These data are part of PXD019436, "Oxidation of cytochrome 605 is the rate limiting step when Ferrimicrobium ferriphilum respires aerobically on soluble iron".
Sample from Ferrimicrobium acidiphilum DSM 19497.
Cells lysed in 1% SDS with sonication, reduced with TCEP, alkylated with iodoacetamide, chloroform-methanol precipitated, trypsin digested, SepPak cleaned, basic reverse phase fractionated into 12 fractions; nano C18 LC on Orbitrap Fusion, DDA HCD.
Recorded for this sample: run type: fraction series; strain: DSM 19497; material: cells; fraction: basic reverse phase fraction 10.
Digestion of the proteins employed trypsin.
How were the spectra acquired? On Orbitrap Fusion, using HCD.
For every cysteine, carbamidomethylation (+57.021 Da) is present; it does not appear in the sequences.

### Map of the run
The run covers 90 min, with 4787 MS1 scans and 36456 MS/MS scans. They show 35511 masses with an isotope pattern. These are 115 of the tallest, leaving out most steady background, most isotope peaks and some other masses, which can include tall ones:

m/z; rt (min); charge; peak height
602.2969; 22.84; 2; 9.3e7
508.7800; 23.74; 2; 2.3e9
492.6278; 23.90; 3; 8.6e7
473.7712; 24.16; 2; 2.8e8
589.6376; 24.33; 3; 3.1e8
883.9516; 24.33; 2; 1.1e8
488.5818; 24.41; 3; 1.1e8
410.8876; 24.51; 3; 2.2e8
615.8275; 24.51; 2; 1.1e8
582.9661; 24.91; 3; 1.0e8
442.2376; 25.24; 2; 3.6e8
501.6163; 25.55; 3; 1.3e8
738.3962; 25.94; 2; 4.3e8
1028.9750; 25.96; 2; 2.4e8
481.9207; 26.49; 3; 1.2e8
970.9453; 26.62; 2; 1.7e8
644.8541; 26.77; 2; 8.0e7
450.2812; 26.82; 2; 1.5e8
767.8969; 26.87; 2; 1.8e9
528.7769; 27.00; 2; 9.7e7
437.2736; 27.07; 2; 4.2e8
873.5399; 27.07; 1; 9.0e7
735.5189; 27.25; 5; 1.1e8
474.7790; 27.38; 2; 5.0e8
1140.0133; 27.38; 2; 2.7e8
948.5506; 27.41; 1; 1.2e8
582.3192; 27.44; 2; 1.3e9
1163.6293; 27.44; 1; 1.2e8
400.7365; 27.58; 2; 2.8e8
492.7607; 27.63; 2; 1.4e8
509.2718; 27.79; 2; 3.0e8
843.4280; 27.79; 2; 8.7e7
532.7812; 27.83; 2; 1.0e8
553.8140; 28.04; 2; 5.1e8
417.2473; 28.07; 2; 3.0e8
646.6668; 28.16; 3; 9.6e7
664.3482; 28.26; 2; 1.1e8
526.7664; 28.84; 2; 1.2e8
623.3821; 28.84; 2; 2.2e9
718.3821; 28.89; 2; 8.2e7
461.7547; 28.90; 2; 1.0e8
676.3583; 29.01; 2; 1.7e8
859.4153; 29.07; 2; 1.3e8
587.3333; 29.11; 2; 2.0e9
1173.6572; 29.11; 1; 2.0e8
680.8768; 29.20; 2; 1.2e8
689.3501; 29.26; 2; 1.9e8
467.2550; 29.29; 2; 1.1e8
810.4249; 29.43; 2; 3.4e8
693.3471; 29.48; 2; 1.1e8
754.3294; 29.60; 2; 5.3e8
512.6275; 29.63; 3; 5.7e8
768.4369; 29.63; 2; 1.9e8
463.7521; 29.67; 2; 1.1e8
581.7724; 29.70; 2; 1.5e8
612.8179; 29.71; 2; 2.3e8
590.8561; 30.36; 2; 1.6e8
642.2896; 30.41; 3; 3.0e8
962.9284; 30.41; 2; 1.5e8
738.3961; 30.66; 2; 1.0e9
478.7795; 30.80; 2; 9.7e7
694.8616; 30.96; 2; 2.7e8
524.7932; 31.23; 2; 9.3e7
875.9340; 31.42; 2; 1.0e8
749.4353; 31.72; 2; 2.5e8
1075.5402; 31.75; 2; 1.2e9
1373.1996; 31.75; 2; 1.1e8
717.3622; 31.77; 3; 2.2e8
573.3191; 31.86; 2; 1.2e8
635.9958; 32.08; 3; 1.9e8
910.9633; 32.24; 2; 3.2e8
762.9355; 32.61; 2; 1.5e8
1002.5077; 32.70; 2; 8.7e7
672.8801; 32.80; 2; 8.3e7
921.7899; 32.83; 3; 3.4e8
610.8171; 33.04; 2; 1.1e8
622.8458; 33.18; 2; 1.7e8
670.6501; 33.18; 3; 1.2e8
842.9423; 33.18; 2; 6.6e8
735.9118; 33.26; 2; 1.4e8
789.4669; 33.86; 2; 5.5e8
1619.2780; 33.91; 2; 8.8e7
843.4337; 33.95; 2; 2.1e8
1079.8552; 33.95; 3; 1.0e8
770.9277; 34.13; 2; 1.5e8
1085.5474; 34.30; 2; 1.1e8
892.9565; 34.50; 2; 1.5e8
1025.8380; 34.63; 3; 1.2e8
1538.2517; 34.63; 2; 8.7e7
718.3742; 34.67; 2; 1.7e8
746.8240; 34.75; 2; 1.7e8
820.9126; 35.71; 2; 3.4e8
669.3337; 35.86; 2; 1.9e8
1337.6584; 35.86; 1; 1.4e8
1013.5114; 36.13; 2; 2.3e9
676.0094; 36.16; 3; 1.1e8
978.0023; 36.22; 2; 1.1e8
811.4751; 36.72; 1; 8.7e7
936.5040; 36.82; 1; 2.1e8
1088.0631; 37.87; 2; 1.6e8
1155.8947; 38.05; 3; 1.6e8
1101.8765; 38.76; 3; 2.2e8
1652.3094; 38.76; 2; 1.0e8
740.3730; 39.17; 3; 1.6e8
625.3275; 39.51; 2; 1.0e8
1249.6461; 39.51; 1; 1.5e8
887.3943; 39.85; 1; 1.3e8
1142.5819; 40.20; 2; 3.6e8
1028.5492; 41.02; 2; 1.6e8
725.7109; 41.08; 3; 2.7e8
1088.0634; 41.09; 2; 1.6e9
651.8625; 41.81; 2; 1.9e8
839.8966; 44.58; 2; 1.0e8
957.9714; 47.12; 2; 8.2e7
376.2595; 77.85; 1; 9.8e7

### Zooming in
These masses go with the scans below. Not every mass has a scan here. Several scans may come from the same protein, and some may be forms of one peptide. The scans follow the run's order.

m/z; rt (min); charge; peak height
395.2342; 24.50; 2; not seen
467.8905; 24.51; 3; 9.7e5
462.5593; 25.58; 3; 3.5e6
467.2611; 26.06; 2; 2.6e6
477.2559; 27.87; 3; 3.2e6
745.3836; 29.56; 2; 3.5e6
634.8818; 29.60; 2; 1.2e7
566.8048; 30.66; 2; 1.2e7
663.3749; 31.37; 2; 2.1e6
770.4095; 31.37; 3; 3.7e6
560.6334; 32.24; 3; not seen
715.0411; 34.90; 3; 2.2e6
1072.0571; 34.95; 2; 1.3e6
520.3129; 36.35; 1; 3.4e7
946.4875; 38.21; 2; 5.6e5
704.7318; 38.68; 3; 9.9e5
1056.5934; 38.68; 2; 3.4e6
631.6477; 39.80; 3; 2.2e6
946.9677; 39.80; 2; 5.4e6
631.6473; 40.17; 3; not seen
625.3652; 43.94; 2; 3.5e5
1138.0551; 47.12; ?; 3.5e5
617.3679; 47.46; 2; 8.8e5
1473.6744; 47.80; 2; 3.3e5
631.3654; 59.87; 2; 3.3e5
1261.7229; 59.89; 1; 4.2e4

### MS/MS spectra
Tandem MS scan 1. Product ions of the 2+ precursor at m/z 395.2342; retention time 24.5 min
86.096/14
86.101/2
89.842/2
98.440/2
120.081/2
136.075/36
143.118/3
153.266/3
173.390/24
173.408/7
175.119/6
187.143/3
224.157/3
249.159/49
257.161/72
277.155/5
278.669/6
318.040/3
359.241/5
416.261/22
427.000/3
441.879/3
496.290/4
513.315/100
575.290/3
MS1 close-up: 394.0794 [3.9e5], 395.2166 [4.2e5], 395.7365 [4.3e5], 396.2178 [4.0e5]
Fragment matches: immonium L/I at 86.096, immonium Y at 136.075, y1 at 175.119, a2 at 249.159, y5++ at 257.161, b2 at 277.155, y3 at 359.241, y4 at 416.261, y5-NH3 at 496.290, y5 at 513.315
Peptide call: YLPGIAR
Probability correct: 0.95

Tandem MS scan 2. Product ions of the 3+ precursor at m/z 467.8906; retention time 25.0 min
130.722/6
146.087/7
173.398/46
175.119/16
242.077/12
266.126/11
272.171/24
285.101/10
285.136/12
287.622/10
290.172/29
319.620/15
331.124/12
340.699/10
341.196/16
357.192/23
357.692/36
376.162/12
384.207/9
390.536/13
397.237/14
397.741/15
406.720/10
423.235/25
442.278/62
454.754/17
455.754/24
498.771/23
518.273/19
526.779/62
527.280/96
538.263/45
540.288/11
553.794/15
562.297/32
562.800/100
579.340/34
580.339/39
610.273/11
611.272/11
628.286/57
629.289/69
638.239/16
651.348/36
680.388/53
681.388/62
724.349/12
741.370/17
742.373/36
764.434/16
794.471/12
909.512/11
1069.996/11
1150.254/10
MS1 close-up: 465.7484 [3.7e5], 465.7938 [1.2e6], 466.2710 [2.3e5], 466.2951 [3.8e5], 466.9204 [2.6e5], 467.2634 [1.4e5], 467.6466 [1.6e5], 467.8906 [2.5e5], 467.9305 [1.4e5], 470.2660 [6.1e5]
Fragment matches: y1 at 175.119, b2 at 285.101, b5++ at 319.620, b6++ at 376.162, y3 at 423.235, y4 at 538.263, b5 at 638.239, y5 at 651.348, y6 at 764.434
Peptide call: M[+15.9949]HSHELLDFTR
Probability correct: 0.90
Likely interfering peptide: TFHQGGIAGSDITHGLPR, 4+, precursor 466.74. Ions: y2 at 272.171, y4 at 442.278, y5 at 579.340, b6 at 628.286, y6 at 680.388, b7 at 741.370

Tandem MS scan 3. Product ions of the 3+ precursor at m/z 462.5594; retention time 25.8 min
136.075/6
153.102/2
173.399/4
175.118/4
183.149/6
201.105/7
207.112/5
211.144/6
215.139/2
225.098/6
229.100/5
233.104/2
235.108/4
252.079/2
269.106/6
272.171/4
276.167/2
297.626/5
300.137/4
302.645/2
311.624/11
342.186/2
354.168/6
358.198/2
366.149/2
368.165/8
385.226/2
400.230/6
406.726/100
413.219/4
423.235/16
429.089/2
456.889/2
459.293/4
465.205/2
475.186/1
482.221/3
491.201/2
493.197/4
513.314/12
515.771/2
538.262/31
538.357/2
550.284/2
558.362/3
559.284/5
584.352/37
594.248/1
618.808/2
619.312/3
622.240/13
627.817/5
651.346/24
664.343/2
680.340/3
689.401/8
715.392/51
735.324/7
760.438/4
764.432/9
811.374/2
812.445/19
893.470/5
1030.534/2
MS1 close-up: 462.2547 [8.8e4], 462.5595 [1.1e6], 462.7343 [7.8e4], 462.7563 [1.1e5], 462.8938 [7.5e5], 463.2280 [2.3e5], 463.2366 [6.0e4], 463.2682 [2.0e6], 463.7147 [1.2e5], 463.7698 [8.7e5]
Compared with scan 2, the neutral mass is about 15.99 Da lighter. Shared peaks include scan 2's y1, y3, y4, y5 and y6. Moved by the same mass, divided by the ion's charge: that scan's b2 to 269.106, b5 to 622.240, b5++ to 311.624, b6++ to 368.165.
Fragment matches: y1 at 175.118, b2 at 269.106, y2 at 276.167, b5++ at 311.624, b6++ at 368.165, y3 at 423.235, a4 at 465.205, b4-H2O at 475.186, b8++ at 482.221, internal-HSHE at 491.201, b4 at 493.197, y8++ at 515.771, y4 at 538.262, y9-H2O++ at 550.284, y9++ at 559.284, a5 at 594.248, y10-H2O++ at 618.808, y10-H2O++ isotope at 619.312, b5 at 622.240, y10++ at 627.817, y5 at 651.346, b6 at 735.324, y6 at 764.432, y7 at 893.470, y8 at 1030.534
Peptide call: MHSHELLDFTR
Probability correct: 0.99
Likely interfering peptide: LPMAIQPR, 2+, precursor 463.27. Ions: b2 at 211.144, y2 at 272.171, b3 at 342.186, y3 at 400.230, b4 at 413.219, y4 at 513.314, y5 at 584.352, y6 at 715.392, y7 at 812.445

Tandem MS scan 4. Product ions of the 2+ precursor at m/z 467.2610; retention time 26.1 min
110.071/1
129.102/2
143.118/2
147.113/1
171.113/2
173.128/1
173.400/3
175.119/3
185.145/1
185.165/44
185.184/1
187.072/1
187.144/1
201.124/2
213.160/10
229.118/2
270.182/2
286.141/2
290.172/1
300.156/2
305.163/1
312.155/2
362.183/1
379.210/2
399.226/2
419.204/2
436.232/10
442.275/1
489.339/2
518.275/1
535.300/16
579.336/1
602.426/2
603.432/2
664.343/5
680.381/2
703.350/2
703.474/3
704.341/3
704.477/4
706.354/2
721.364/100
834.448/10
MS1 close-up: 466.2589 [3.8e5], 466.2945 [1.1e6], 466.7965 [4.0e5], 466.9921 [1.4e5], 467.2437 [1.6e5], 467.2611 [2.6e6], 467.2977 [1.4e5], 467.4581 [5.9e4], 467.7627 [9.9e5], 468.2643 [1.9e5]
Fragment matches: internal-IG-CO at 143.118, internal-IG at 171.113, y1 at 175.119, a2 at 185.165, internal-GE at 187.072, internal-EV-CO at 201.124, b2 at 213.160, internal-EV at 229.118, b3 at 270.182, internal-GEV at 286.141, internal-IGE at 300.156, y2-NH3 at 305.163, y3-NH3 at 362.183, y3 at 379.210, b4 at 399.226, y4-NH3 at 419.204, y4 at 436.232, y5-NH3 at 518.275, y5 at 535.300, y6 at 664.343, y7-H2O at 703.350, y7-NH3 at 704.341, y7 at 721.364, y8 at 834.448
Peptide call: VIGEVGGFR
Probability correct: 0.99

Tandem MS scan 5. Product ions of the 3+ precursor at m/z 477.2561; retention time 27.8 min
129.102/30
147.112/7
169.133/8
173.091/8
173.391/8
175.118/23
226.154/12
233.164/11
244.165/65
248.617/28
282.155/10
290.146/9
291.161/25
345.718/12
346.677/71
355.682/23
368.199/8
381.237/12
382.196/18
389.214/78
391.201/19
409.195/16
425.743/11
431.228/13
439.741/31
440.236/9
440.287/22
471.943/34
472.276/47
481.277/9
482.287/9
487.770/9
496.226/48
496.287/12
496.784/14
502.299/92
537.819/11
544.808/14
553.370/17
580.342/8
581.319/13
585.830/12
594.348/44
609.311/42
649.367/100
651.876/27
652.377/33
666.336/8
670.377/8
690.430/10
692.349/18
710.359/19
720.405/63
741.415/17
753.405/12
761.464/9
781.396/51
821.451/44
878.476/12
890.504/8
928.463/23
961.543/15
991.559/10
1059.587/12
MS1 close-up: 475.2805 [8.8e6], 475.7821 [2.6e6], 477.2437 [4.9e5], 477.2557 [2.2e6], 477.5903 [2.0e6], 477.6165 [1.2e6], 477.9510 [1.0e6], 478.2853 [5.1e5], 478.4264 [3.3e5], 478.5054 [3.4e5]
Fragment matches: internal-TA at 173.091, y1 at 175.118, b4++ at 248.617, y2 at 290.146, b6-H2O++ at 346.677, b6++ at 355.682, b7-H2O++ at 382.196, y3 at 389.214, b7++ at 391.201, b3 at 409.195, b4 at 496.226, y4 at 502.299, a5 at 581.319, b5 at 609.311, y5 at 649.367, b6-H2O at 692.349, b6 at 710.359, y6 at 720.405, a7 at 753.405, b7 at 781.396, y7 at 821.451, b8 at 928.463
Peptide call: RHDSITAFIVDR
Probability correct: 0.99

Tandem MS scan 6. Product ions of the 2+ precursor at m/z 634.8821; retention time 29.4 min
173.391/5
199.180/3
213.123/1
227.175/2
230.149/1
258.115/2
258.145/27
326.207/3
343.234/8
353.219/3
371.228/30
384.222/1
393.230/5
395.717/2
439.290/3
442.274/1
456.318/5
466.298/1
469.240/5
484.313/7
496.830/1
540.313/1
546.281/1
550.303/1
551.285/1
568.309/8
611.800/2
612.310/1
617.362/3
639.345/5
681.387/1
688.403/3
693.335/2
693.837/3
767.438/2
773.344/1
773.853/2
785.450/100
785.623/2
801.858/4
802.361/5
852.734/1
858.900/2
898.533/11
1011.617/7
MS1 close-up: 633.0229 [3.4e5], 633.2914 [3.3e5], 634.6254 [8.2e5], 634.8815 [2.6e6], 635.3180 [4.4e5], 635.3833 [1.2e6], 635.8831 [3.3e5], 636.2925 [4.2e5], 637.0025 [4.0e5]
Fragment matches: internal-IL-CO at 199.180, internal-IL at 227.175, a3 at 230.149, b3 at 258.145, a4 at 343.234, b4-H2O at 353.219, b4 at 371.228, y8-H2O++ at 384.222, y8++ at 393.230, a5 at 456.318, b5-H2O at 466.298, internal-PATAQ at 469.240, b5 at 484.313, internal-PATAQV at 568.309, y6 at 617.362, y7 at 688.403, y8-H2O at 767.438, y8 at 785.450, y9 at 898.533, y10 at 1011.617
Peptide call: SGILIPATAQVAK
Probability correct: 0.90

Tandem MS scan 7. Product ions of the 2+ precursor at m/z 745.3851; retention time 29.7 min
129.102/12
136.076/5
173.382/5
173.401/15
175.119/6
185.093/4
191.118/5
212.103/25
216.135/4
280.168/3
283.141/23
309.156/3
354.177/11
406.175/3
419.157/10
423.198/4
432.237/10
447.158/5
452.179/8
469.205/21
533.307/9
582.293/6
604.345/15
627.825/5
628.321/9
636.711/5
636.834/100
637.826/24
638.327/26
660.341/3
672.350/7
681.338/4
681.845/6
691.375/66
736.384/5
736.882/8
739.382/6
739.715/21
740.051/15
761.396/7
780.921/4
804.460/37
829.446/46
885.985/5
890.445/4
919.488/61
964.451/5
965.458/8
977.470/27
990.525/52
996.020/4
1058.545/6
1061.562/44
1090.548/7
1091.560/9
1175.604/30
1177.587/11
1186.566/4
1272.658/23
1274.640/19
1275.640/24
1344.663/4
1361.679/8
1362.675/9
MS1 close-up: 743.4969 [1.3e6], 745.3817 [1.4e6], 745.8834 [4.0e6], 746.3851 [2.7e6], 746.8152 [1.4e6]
Fragment matches: y1 at 175.119, b2 at 216.135, y3 at 432.237, y11++ at 637.826, y11++ isotope at 638.327, y5 at 660.341, y12++ at 681.338, precursor-H2O++ at 736.384, precursor-NH3++ at 736.882, y6 at 761.396, y7 at 890.445, y8 at 977.470, b10 at 1058.545, y9 at 1090.548, y9 isotope at 1091.560, y10 at 1177.587, y11 at 1274.640, y11 isotope at 1275.640, y12-NH3 at 1344.663, y12 at 1361.679, y12 isotope at 1362.675
Peptide call: KSPSISETLDWAR
Probability correct: 0.99
Likely interfering peptide: FAPNAADISASVTAR, 2+, precursor 745.88. Ions: y5 at 533.307, y6 at 604.345, y7 at 691.375, y8 at 804.460, y9 at 919.488, y10 at 990.525, y11 at 1061.562, y12 at 1175.604, y13 at 1272.658

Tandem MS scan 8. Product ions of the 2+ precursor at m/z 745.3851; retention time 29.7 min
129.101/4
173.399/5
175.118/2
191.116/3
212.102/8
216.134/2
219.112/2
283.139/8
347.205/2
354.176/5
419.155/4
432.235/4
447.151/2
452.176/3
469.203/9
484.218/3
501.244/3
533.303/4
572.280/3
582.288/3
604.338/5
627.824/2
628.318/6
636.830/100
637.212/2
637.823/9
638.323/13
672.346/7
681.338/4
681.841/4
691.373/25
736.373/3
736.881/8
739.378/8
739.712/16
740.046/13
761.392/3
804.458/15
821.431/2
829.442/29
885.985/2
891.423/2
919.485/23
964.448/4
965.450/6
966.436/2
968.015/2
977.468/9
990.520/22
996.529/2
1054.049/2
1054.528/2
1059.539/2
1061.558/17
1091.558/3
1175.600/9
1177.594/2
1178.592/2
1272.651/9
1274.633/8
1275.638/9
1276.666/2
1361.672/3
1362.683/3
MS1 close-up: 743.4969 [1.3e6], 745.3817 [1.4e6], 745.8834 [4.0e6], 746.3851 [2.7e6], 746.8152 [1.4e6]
Same precursor as scan 7 and at about the same time. The peaks in common include that scan's y3, y6, y8, y10, y11, y11++, y12 and y12++.
Fragment matches: y1 at 175.118, b2 at 216.134, y3 at 432.235, y11++ at 637.823, y11++ isotope at 638.323, y12++ at 681.338, y12++ isotope at 681.841, precursor-H2O++ at 736.373, precursor-NH3++ at 736.881, y6 at 761.392, y8 at 977.468, y10 at 1177.594, y10 isotope at 1178.592, y11 at 1274.633, y11 isotope at 1275.638, y12 at 1361.672, y12 isotope at 1362.683
Peptide call: KSPSISETLDWAR
Probability correct: 0.90
Likely interfering peptide: FAPNAADISASVTAR, 2+, precursor 745.88. Ions: b2 at 219.112, y3 at 347.205, b5 at 501.244, y5 at 533.303, b6 at 572.280, y6 at 604.338, y7 at 691.373, y8 at 804.458, y9 at 919.485, y10 at 990.520, y11 at 1061.558, y12 at 1175.600, y13 at 1272.651

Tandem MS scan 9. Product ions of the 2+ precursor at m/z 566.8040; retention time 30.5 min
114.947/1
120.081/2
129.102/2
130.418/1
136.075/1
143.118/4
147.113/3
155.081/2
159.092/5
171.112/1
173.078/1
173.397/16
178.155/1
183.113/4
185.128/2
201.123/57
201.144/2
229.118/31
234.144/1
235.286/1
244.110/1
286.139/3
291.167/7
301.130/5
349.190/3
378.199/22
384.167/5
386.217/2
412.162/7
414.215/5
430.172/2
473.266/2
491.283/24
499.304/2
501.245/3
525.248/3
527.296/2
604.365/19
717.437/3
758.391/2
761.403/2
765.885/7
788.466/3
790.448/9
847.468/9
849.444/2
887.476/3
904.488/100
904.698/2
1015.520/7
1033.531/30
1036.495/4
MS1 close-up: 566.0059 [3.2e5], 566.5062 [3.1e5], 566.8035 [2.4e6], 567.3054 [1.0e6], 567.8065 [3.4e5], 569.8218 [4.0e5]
Fragment matches: y1-H2O at 129.102, y1 at 147.113, immonium W at 159.092, a2 at 201.123, b2 at 229.118, y2 at 234.144, internal-GW at 244.110, b3 at 286.139, y3 at 291.167, internal-GGW at 301.130, y4 at 378.199, internal-GGWI at 414.215, internal-EGGW at 430.172, y5 at 491.283, y6 at 604.365, y7 at 790.448, y8 at 847.468, y9 at 904.488, y10-H2O at 1015.520, y10 at 1033.531
Peptide call: VEGGWILSGSK
Probability correct: 0.99

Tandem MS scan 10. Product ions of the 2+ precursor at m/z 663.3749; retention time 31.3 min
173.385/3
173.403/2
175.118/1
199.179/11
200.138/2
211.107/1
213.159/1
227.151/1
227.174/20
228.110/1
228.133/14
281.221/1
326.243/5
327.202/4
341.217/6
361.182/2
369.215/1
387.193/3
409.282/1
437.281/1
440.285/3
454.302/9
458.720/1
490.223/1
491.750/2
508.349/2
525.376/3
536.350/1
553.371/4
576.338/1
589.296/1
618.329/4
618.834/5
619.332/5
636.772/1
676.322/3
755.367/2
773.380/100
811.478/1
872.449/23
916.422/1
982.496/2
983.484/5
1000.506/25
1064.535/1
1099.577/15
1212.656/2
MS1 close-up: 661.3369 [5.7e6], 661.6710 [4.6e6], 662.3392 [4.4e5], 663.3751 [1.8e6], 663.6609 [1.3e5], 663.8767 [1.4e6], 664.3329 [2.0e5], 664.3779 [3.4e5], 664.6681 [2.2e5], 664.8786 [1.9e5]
Fragment matches: y1 at 175.118, a2 at 199.179, internal-VQ-CO at 200.138, internal-LV at 213.159, b2 at 227.174, internal-VQ at 228.133, b3 at 326.243, internal-VQV at 327.202, internal-LVQ at 341.217, y3 at 361.182, y7++ at 387.193, b4-NH3 at 437.281, internal-LVQV at 440.285, b4 at 454.302, y4 at 490.223, y9-H2O++ at 491.750, a5 at 525.376, b5-NH3 at 536.350, b5 at 553.371, y5 at 589.296, y6 at 676.322, y7-H2O at 755.367, y7 at 773.380, y8 at 872.449, y9-H2O at 982.496, y9-NH3 at 983.484, y9 at 1000.506, y10 at 1099.577, y11 at 1212.656
Peptide call: LLVQVPSVEGER
Probability correct: 0.99

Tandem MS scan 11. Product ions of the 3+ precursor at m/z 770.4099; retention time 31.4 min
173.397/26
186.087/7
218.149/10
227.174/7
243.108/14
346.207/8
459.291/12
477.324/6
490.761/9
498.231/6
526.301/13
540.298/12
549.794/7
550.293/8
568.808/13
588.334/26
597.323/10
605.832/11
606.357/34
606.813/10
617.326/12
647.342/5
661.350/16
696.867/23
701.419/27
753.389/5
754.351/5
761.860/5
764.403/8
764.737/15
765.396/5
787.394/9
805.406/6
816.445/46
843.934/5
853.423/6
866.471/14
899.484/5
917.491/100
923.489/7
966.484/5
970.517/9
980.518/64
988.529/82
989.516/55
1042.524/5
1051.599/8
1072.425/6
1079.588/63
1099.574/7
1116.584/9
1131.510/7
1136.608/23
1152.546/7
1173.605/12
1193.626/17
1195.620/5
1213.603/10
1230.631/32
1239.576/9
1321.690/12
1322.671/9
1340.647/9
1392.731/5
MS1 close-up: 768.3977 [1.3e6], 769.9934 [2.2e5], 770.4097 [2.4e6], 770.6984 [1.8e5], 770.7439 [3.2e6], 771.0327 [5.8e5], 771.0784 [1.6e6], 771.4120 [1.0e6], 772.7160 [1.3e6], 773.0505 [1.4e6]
Fragment matches: internal-GQ at 186.087, y2 at 218.149, b2 at 227.174, internal-GGQ at 243.108, y3 at 346.207, y4 at 459.291, b4 at 477.324, b9++ at 490.761, b10++ at 540.298, y10-H2O++ at 549.794, y10-H2O++ isotope at 550.293, b11++ at 568.808, y5 at 588.334, b12++ at 597.323, b5 at 606.357, y12-H2O++ at 606.813, b13++ at 661.350, b14++ at 696.867, y6 at 701.419, precursor-H2O+++ at 764.403, precursor-NH3+++ at 764.737, y7 at 816.445, b7 at 866.471, y8-H2O at 899.484, y8 at 917.491, b8 at 923.489, y9-H2O at 970.517, b9 at 980.518, y9 at 988.529, b10 at 1079.588, y10 at 1116.584, b11 at 1136.608, y11 at 1173.605, b12 at 1193.626, y12-NH3 at 1213.603, y12 at 1230.631, b13 at 1321.690, b14 at 1392.731
Peptide call: ILLHQ[+0.9840]PYGGVGGQATDIELQAK
Probability correct: 0.98

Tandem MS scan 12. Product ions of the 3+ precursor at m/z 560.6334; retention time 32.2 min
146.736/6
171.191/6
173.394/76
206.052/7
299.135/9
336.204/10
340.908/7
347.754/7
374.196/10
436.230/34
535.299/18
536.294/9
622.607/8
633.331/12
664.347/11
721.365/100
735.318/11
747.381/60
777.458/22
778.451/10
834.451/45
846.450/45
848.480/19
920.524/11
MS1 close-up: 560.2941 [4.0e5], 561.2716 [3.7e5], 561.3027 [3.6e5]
Against scan 4, the neutral mass is about 746.37 Da heavier. The peaks in common include scan 4's y4, y5, y6, y7 and y8.
Fragment matches: b3 at 336.204, b7++ at 374.196, y4 at 436.230, y5 at 535.299, b6 at 633.331, y6 at 664.347, y7 at 721.365, b7 at 747.381, y8 at 834.451, b8 at 846.450
Peptide call: VHVPAENVIGEVGGFR
Probability correct: 0.99

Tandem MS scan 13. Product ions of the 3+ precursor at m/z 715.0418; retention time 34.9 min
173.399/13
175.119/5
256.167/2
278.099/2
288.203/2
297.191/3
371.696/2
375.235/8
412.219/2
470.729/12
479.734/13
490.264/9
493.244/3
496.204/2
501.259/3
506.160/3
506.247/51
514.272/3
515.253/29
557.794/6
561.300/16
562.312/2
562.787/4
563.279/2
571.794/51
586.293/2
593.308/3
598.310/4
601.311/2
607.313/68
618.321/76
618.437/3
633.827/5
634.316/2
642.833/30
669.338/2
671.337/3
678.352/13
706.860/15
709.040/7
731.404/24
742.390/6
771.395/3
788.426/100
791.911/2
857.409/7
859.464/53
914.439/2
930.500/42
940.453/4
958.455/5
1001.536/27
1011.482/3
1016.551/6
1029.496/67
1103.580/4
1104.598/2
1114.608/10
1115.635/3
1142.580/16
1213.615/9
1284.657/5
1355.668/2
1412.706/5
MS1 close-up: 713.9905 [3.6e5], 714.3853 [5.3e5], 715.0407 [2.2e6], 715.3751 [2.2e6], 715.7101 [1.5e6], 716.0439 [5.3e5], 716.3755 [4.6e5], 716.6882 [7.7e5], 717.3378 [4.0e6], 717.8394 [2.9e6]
Fragment matches: y1 at 175.119, internal-ALA at 256.167, y2 at 288.203, b7++ at 371.696, y3 at 375.235, b9-H2O++ at 470.729, b9++ at 479.734, y4 at 490.264, b10-H2O++ at 506.247, b5 at 514.272, b10++ at 515.253, y5 at 561.300, b11-H2O++ at 562.787, b11-NH3++ at 563.279, b11++ at 571.794, b12-H2O++ at 598.310, b12++ at 607.313, y6 at 618.321, b13-H2O++ at 633.827, b13-NH3++ at 634.316, b13++ at 642.833, b14-H2O++ at 669.338, b14++ at 678.352, b15++ at 706.860, precursor-H2O+++ at 709.040, y7 at 731.404, b7 at 742.390, y8-NH3 at 771.395, y8 at 788.426, b17++ at 791.911, b8 at 857.409, y9 at 859.464, y10 at 930.500, b9-H2O at 940.453, b9 at 958.455, y11 at 1001.536, b10-H2O at 1011.482, b10 at 1029.496, b11 at 1142.580, b12 at 1213.615, b13 at 1284.657, b15 at 1412.706
Peptide call: RSAQAEVDTALAAAGLGADSIR
Probability correct: 0.99

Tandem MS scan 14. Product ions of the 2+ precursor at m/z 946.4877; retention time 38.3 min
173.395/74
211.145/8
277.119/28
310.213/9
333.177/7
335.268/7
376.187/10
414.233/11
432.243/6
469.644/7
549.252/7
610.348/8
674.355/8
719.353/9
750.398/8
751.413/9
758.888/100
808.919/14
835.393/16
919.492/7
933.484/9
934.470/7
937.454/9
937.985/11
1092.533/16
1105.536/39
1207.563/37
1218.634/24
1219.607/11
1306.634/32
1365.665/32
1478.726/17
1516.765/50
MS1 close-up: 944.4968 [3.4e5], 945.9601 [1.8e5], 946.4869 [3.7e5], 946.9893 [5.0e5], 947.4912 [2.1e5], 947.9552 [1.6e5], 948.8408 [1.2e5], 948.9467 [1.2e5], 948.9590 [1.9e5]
Fragment matches: y3 at 333.177, b4 at 414.233, y4 at 432.243, b6 at 674.355, y7 at 719.353, y9 at 933.484, precursor-NH3++ at 937.985, y11 at 1105.536, y12 at 1218.634, y13 at 1365.665, y14 at 1478.726
Peptide call: ATQLLM[+15.9949]LGDTISAEVADK
Probability correct: 0.90

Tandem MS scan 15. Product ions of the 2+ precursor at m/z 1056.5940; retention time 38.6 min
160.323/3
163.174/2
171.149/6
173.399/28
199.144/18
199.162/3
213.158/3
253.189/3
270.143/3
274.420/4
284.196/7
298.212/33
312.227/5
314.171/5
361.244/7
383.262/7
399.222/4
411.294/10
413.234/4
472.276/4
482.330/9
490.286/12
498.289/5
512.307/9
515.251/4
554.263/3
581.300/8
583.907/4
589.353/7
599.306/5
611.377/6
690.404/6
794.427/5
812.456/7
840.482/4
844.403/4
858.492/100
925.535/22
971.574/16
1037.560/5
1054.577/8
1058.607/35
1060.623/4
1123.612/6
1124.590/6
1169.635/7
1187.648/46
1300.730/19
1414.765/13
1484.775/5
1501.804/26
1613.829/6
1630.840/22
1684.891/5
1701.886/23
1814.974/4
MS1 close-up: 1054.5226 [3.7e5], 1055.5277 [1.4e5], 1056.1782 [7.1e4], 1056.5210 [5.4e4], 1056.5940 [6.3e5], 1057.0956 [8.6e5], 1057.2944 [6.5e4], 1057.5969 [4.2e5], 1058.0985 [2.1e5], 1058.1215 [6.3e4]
Fragment matches: a2 at 171.149, b2 at 199.144, internal-VI at 213.158, internal-PAT at 270.143, internal-VIA at 284.196, b3 at 298.212, internal-VVI at 312.227, internal-IAE at 314.171, y3 at 361.244, internal-VVIA at 383.262, b4 at 411.294, y4-H2O at 472.276, b5 at 482.330, y4 at 490.286, y5 at 589.353, internal-PATVET at 599.306, b6 at 611.377, y6 at 690.404, b8 at 812.456, y8-H2O at 840.482, y8 at 858.492, b9 at 925.535, y9 at 971.574, b10-NH3 at 1037.560, b10 at 1054.577, y10 at 1058.607, b11-NH3 at 1124.590, y11-H2O at 1169.635, y11 at 1187.648, y12 at 1300.730, y13 at 1414.765, y14-NH3 at 1484.775, y14 at 1501.804, y15-NH3 at 1613.829, y15 at 1630.840, y16 at 1701.886, y17 at 1814.974
Peptide call: VVVIAESNLESLPATVETIK
Probability correct: 0.99

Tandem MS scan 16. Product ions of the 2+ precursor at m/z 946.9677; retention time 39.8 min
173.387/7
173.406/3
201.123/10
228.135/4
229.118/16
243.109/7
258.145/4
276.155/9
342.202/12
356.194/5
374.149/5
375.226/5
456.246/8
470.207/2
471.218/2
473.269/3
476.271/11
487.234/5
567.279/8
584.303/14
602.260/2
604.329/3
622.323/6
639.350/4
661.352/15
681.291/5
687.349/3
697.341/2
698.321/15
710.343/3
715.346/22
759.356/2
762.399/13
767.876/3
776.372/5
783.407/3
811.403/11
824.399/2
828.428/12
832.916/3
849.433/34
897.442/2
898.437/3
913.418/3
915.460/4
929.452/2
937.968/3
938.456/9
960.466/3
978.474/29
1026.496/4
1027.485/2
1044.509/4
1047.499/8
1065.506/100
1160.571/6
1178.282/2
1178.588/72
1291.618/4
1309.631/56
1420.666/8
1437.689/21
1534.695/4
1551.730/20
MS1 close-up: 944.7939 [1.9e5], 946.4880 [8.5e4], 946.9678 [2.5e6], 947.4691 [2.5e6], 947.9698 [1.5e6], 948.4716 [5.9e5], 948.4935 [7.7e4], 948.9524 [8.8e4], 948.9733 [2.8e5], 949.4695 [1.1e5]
Fragment matches: a2 at 201.123, internal-LN at 228.135, b2 at 229.118, internal-NQ at 243.109, y2-H2O at 258.145, y2 at 276.155, b3 at 342.202, internal-LNQ at 356.194, internal-NQM at 374.149, y3 at 375.226, b4 at 456.246, y4 at 476.271, internal-LNQM at 487.234, b5-NH3 at 567.279, b5 at 584.303, y5 at 604.329, y6 at 661.352, a6 at 687.349, b6-NH3 at 698.321, y13-H2O++ at 710.343, b6 at 715.346, y7 at 762.399, y14++ at 776.372, b7-NH3 at 811.403, y15-NH3++ at 824.399, b7 at 828.428, y15++ at 832.916, y8 at 849.433, b8-H2O at 897.442, b8-NH3 at 898.437, b8 at 915.460, precursor-H2O++ at 937.968, precursor-NH3++ at 938.456, y9-H2O at 960.466, y9 at 978.474, b9-H2O at 1026.496, b9-NH3 at 1027.485, b9 at 1044.509, y10-H2O at 1047.499, y10 at 1065.506, y11-H2O at 1160.571, y11 at 1178.588, y12-H2O at 1291.618, y12 at 1309.631, y13-NH3 at 1420.666, y13 at 1437.689, y14-NH3 at 1534.695, y14 at 1551.730
Peptide call: DLLNQMLSESTGQTVEK
Probability correct: 0.99

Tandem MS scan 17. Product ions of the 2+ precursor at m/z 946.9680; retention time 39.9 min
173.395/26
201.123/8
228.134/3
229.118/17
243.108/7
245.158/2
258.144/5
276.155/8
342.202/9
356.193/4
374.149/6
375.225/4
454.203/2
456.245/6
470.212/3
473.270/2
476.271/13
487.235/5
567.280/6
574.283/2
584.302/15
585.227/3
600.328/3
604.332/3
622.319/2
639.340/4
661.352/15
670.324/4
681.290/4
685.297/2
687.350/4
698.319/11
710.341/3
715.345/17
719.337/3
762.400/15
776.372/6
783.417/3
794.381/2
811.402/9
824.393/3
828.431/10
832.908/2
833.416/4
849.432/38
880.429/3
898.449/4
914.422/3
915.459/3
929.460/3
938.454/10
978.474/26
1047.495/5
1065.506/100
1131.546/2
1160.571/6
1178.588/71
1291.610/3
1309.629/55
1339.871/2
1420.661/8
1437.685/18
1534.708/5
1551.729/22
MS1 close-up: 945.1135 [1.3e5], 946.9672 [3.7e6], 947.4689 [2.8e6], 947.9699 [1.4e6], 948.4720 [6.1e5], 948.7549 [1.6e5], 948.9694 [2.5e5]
The same precursor as scan 16 and at about the same time. The peaks in common include scan 16's y9, y10, y11, y12, y13, y14, y14++ and y15++.
Fragment matches: a2 at 201.123, internal-LN at 228.134, b2 at 229.118, internal-NQ at 243.108, y2-H2O at 258.144, y2 at 276.155, b3 at 342.202, internal-LNQ at 356.193, internal-NQM at 374.149, y3 at 375.225, b4 at 456.245, y4 at 476.271, internal-LNQM at 487.235, b5-NH3 at 567.280, b5 at 584.302, y5 at 604.332, y6 at 661.352, a6 at 687.350, b6-NH3 at 698.319, y13-H2O++ at 710.341, b6 at 715.345, y7 at 762.400, y14++ at 776.372, b7-NH3 at 811.402, y15-NH3++ at 824.393, b7 at 828.431, y15++ at 832.908, y15++ isotope at 833.416, y8 at 849.432, b8 at 915.459, precursor-NH3++ at 938.454, y9 at 978.474, y10-H2O at 1047.495, y10 at 1065.506, b10 at 1131.546, y11-H2O at 1160.571, y11 at 1178.588, y12-H2O at 1291.610, y12 at 1309.629, y13-NH3 at 1420.661, y13 at 1437.685, y14-NH3 at 1534.708, y14 at 1551.729
Peptide call: DLLNQMLSESTGQTVEK
Probability correct: 0.99

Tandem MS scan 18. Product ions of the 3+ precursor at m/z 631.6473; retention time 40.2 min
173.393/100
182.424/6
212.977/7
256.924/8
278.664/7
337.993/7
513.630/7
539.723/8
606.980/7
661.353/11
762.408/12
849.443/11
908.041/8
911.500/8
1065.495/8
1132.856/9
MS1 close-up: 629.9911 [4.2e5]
The same neutral mass as scan 16, at another charge and at about the same time. The peaks in common include that scan's y6, y7, y8 and y10.
Fragment matches: y6 at 661.353, y7 at 762.408, y8 at 849.443, y10 at 1065.495
Peptide call: DLLNQMLSESTGQTVEK
Probability correct: 0.90

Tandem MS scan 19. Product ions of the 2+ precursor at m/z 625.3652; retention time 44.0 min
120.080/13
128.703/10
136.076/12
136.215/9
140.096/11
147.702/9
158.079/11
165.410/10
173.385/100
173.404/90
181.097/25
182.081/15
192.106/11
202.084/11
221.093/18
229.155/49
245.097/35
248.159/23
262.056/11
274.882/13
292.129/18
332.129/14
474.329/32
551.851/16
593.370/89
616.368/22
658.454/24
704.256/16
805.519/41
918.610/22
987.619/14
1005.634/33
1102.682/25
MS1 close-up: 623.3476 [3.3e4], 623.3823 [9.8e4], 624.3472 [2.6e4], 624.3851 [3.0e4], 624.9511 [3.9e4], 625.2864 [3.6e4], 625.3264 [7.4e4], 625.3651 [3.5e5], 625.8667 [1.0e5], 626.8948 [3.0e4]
Fragment matches: immonium F at 120.080, b2-CH4SO at 181.097, b2 at 245.097, y2 at 248.159, b3 at 332.129, y4 at 474.329, y10++ at 551.851, precursor-CH4SO++ at 593.370, precursor-H2O++ at 616.368, y6 at 658.454, y7 at 805.519, y8 at 918.610, y9-H2O at 987.619, y9 at 1005.634, y10 at 1102.682
Peptide call: M[+15.9949]PSLFAILLTK
Probability correct: 0.99

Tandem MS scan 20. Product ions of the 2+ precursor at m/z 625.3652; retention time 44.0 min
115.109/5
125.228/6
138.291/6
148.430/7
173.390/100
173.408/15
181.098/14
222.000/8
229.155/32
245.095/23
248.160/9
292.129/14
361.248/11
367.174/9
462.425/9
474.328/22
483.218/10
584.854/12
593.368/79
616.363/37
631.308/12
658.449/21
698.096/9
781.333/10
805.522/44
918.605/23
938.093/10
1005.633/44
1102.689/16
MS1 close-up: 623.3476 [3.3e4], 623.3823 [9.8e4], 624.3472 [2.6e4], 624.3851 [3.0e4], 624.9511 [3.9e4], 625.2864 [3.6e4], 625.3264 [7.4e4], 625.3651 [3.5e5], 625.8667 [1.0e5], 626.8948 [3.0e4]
Same precursor as scan 19 and at about the same time. Recurring here: scan 19's b2, y2, y4, y6, y7, y8, y9 and y10.
Fragment matches: b2-CH4SO at 181.098, b2 at 245.095, y2 at 248.160, y3 at 361.248, y4 at 474.328, precursor-CH4SO++ at 593.368, precursor-H2O++ at 616.363, y6 at 658.449, y7 at 805.522, y8 at 918.605, y9 at 1005.633, y10 at 1102.689
Peptide call: M[+15.9949]PSLFAILLTK
Probability correct: 0.99

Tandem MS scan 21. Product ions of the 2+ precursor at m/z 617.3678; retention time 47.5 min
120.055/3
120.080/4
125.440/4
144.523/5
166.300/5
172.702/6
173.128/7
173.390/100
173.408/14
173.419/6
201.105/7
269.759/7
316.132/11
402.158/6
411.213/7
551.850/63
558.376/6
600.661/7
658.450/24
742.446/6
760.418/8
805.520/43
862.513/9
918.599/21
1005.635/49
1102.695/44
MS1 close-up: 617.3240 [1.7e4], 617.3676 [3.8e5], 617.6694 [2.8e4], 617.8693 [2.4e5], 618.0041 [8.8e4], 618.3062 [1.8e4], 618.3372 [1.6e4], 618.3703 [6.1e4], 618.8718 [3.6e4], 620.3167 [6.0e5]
Compared with scan 19, the neutral mass is about 15.99 Da lighter. Recurring here: that scan's y6, y7, y8, y9, y10 and y10++. Moved by the same mass: scan 19's b3 to 316.132.
Fragment matches: immonium F at 120.080, a2 at 201.105, b3 at 316.132, b4-H2O at 411.213, y10++ at 551.850, y6 at 658.450, b7 at 760.418, y7 at 805.520, y8 at 918.599, y9 at 1005.635, y10 at 1102.695
Peptide call: MPSLFAILLTK
Probability correct: 0.99

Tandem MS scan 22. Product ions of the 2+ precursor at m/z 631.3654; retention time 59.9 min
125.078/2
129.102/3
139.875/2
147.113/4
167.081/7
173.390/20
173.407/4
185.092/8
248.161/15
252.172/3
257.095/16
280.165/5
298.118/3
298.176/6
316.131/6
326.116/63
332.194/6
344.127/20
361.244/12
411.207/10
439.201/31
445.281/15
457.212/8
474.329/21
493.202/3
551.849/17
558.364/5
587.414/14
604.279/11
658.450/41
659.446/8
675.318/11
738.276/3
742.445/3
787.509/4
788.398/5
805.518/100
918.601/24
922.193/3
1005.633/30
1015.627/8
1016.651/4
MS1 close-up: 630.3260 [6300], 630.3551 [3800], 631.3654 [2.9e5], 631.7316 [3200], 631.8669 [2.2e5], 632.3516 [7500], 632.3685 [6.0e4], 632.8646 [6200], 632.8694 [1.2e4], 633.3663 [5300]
Against scan 21, the neutral mass is about 28.00 Da heavier. The peaks in common include that scan's y6, y7, y8, y9 and y10++. Shifted by that mass: that scan's b3 to 344.127, b7 to 788.398.
Fragment matches: y1-H2O at 129.102, y1 at 147.113, internal-PS-H2O at 167.081, internal-PS at 185.092, y2 at 248.161, b2 at 257.095, internal-PSL-H2O at 280.165, internal-PSL at 298.176, a3 at 316.131, b3-H2O at 326.116, internal-LFA at 332.194, b3 at 344.127, y3 at 361.244, b4-H2O at 439.201, internal-LFAI at 445.281, b4 at 457.212, y4 at 474.329, y10++ at 551.849, y5 at 587.414, b5 at 604.279, y6 at 658.450, b6 at 675.318, y7-H2O at 787.509, b7 at 788.398, y7 at 805.518, y8 at 918.601, y9 at 1005.633
Peptide call: [+27.9949]-MPSLFAILLTK
Probability correct: 0.90

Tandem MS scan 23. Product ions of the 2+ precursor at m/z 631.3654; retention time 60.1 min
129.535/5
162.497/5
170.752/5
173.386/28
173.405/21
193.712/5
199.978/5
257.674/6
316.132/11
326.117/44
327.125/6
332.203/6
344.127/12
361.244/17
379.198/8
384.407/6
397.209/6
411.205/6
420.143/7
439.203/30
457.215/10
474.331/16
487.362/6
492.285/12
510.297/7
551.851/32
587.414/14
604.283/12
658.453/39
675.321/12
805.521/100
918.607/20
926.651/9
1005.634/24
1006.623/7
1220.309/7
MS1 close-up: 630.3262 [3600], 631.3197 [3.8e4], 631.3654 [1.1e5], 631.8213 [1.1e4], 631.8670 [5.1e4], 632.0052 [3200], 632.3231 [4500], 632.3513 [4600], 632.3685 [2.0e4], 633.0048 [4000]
Same precursor as scan 22 and at about the same time. Shared peaks include that scan's y3, y4, y5, y6, y7, y8, y9 and y10++.
Fragment matches: a3 at 316.132, b3-H2O at 326.117, b3 at 344.127, y3 at 361.244, b4-H2O at 439.203, b4 at 457.215, y4 at 474.331, y10++ at 551.851, y5 at 587.414, b5 at 604.283, y6 at 658.453, b6 at 675.321, y7 at 805.521, y8 at 918.607, y9 at 1005.634
Peptide call: [+27.9949]-MPSLFAILLTK
Probability correct: 0.90

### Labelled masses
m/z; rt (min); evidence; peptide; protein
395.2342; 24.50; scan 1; YLPGIAR; mmgC3
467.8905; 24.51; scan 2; M[+15.9949]HSHELLDFTR; paaG2
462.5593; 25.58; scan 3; MHSHELLDFTR; paaG2
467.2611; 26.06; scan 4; VIGEVGGFR; mmgC3
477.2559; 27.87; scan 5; RHDSITAFIVDR; mmgC3
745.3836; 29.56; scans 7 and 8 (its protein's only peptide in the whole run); KSPSISETLDWAR; Replication factor C large subunit (A0A0D8FXW2) (rests on one peptide)
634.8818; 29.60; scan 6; SGILIPATAQVAK; groS2
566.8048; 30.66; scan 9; VEGGWILSGSK; mmgC3
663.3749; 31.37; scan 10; LLVQVPSVEGER; groS2
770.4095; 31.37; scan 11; ILLHQ[+0.9840]PYGGVGGQATDIELQAK; clpP
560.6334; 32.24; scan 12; VHVPAENVIGEVGGFR; mmgC3
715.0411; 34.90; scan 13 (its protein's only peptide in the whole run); RSAQAEVDTALAAAGLGADSIR; sigA (rests on one peptide)
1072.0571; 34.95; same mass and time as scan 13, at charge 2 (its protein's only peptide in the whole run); RSAQAEVDTALAAAGLGADSIR; sigA (rests on one peptide)
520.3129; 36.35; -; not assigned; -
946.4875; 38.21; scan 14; ATQLLM[+15.9949]LGDTISAEVADK; paaG2
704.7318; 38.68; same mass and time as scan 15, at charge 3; VVVIAESNLESLPATVETIK; kcsA
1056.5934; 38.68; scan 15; VVVIAESNLESLPATVETIK; kcsA
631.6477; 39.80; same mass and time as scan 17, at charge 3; DLLNQMLSESTGQTVEK; clpP
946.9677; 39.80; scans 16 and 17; DLLNQMLSESTGQTVEK; clpP
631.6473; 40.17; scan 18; DLLNQMLSESTGQTVEK; clpP
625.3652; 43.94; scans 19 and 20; M[+15.9949]PSLFAILLTK; kcsA
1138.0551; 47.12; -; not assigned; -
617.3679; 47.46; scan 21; MPSLFAILLTK; kcsA
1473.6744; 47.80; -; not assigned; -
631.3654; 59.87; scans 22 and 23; [+27.9949]-MPSLFAILLTK; kcsA
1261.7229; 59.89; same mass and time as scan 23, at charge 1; [+27.9949]-MPSLFAILLTK; kcsA

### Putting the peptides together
- Scans 1, 4, 5, 9 and 12: 5 peptides of Acyl-CoA dehydrogenase (mmgC3, A0A0D8FUZ2). These scans cover residues 109-115, 146-156, 181-192 and 221-236 of its 391 residues.
- Scans 2, 3 and 14: 2 peptides of 1,2-epoxyphenylacetyl-CoA isomerase (paaG2, A0A0D8FQ71). These scans cover residues 88-98 and 173-190 of its 275 residues.
- Scans 6 and 10: 2 peptides of 10 kDa chaperonin (groS2, A0A0D8FSL7). These scans cover residues 18-29 and 33-45 of its 109 residues.
- Scans 11, 16, 17 and 18: 2 peptides of ATP-dependent Clp protease proteolytic subunit (clpP, A0A0D8FXX7). These scans cover residues 124-145 and 152-168 of its 202 residues.
- Scans 15, 19, 20, 21, 22 and 23: 2 peptides of pH-gated potassium channel KcsA (kcsA, A0A0D8FR60). These scans cover residues 1-11 and 139-158 of its 325 residues.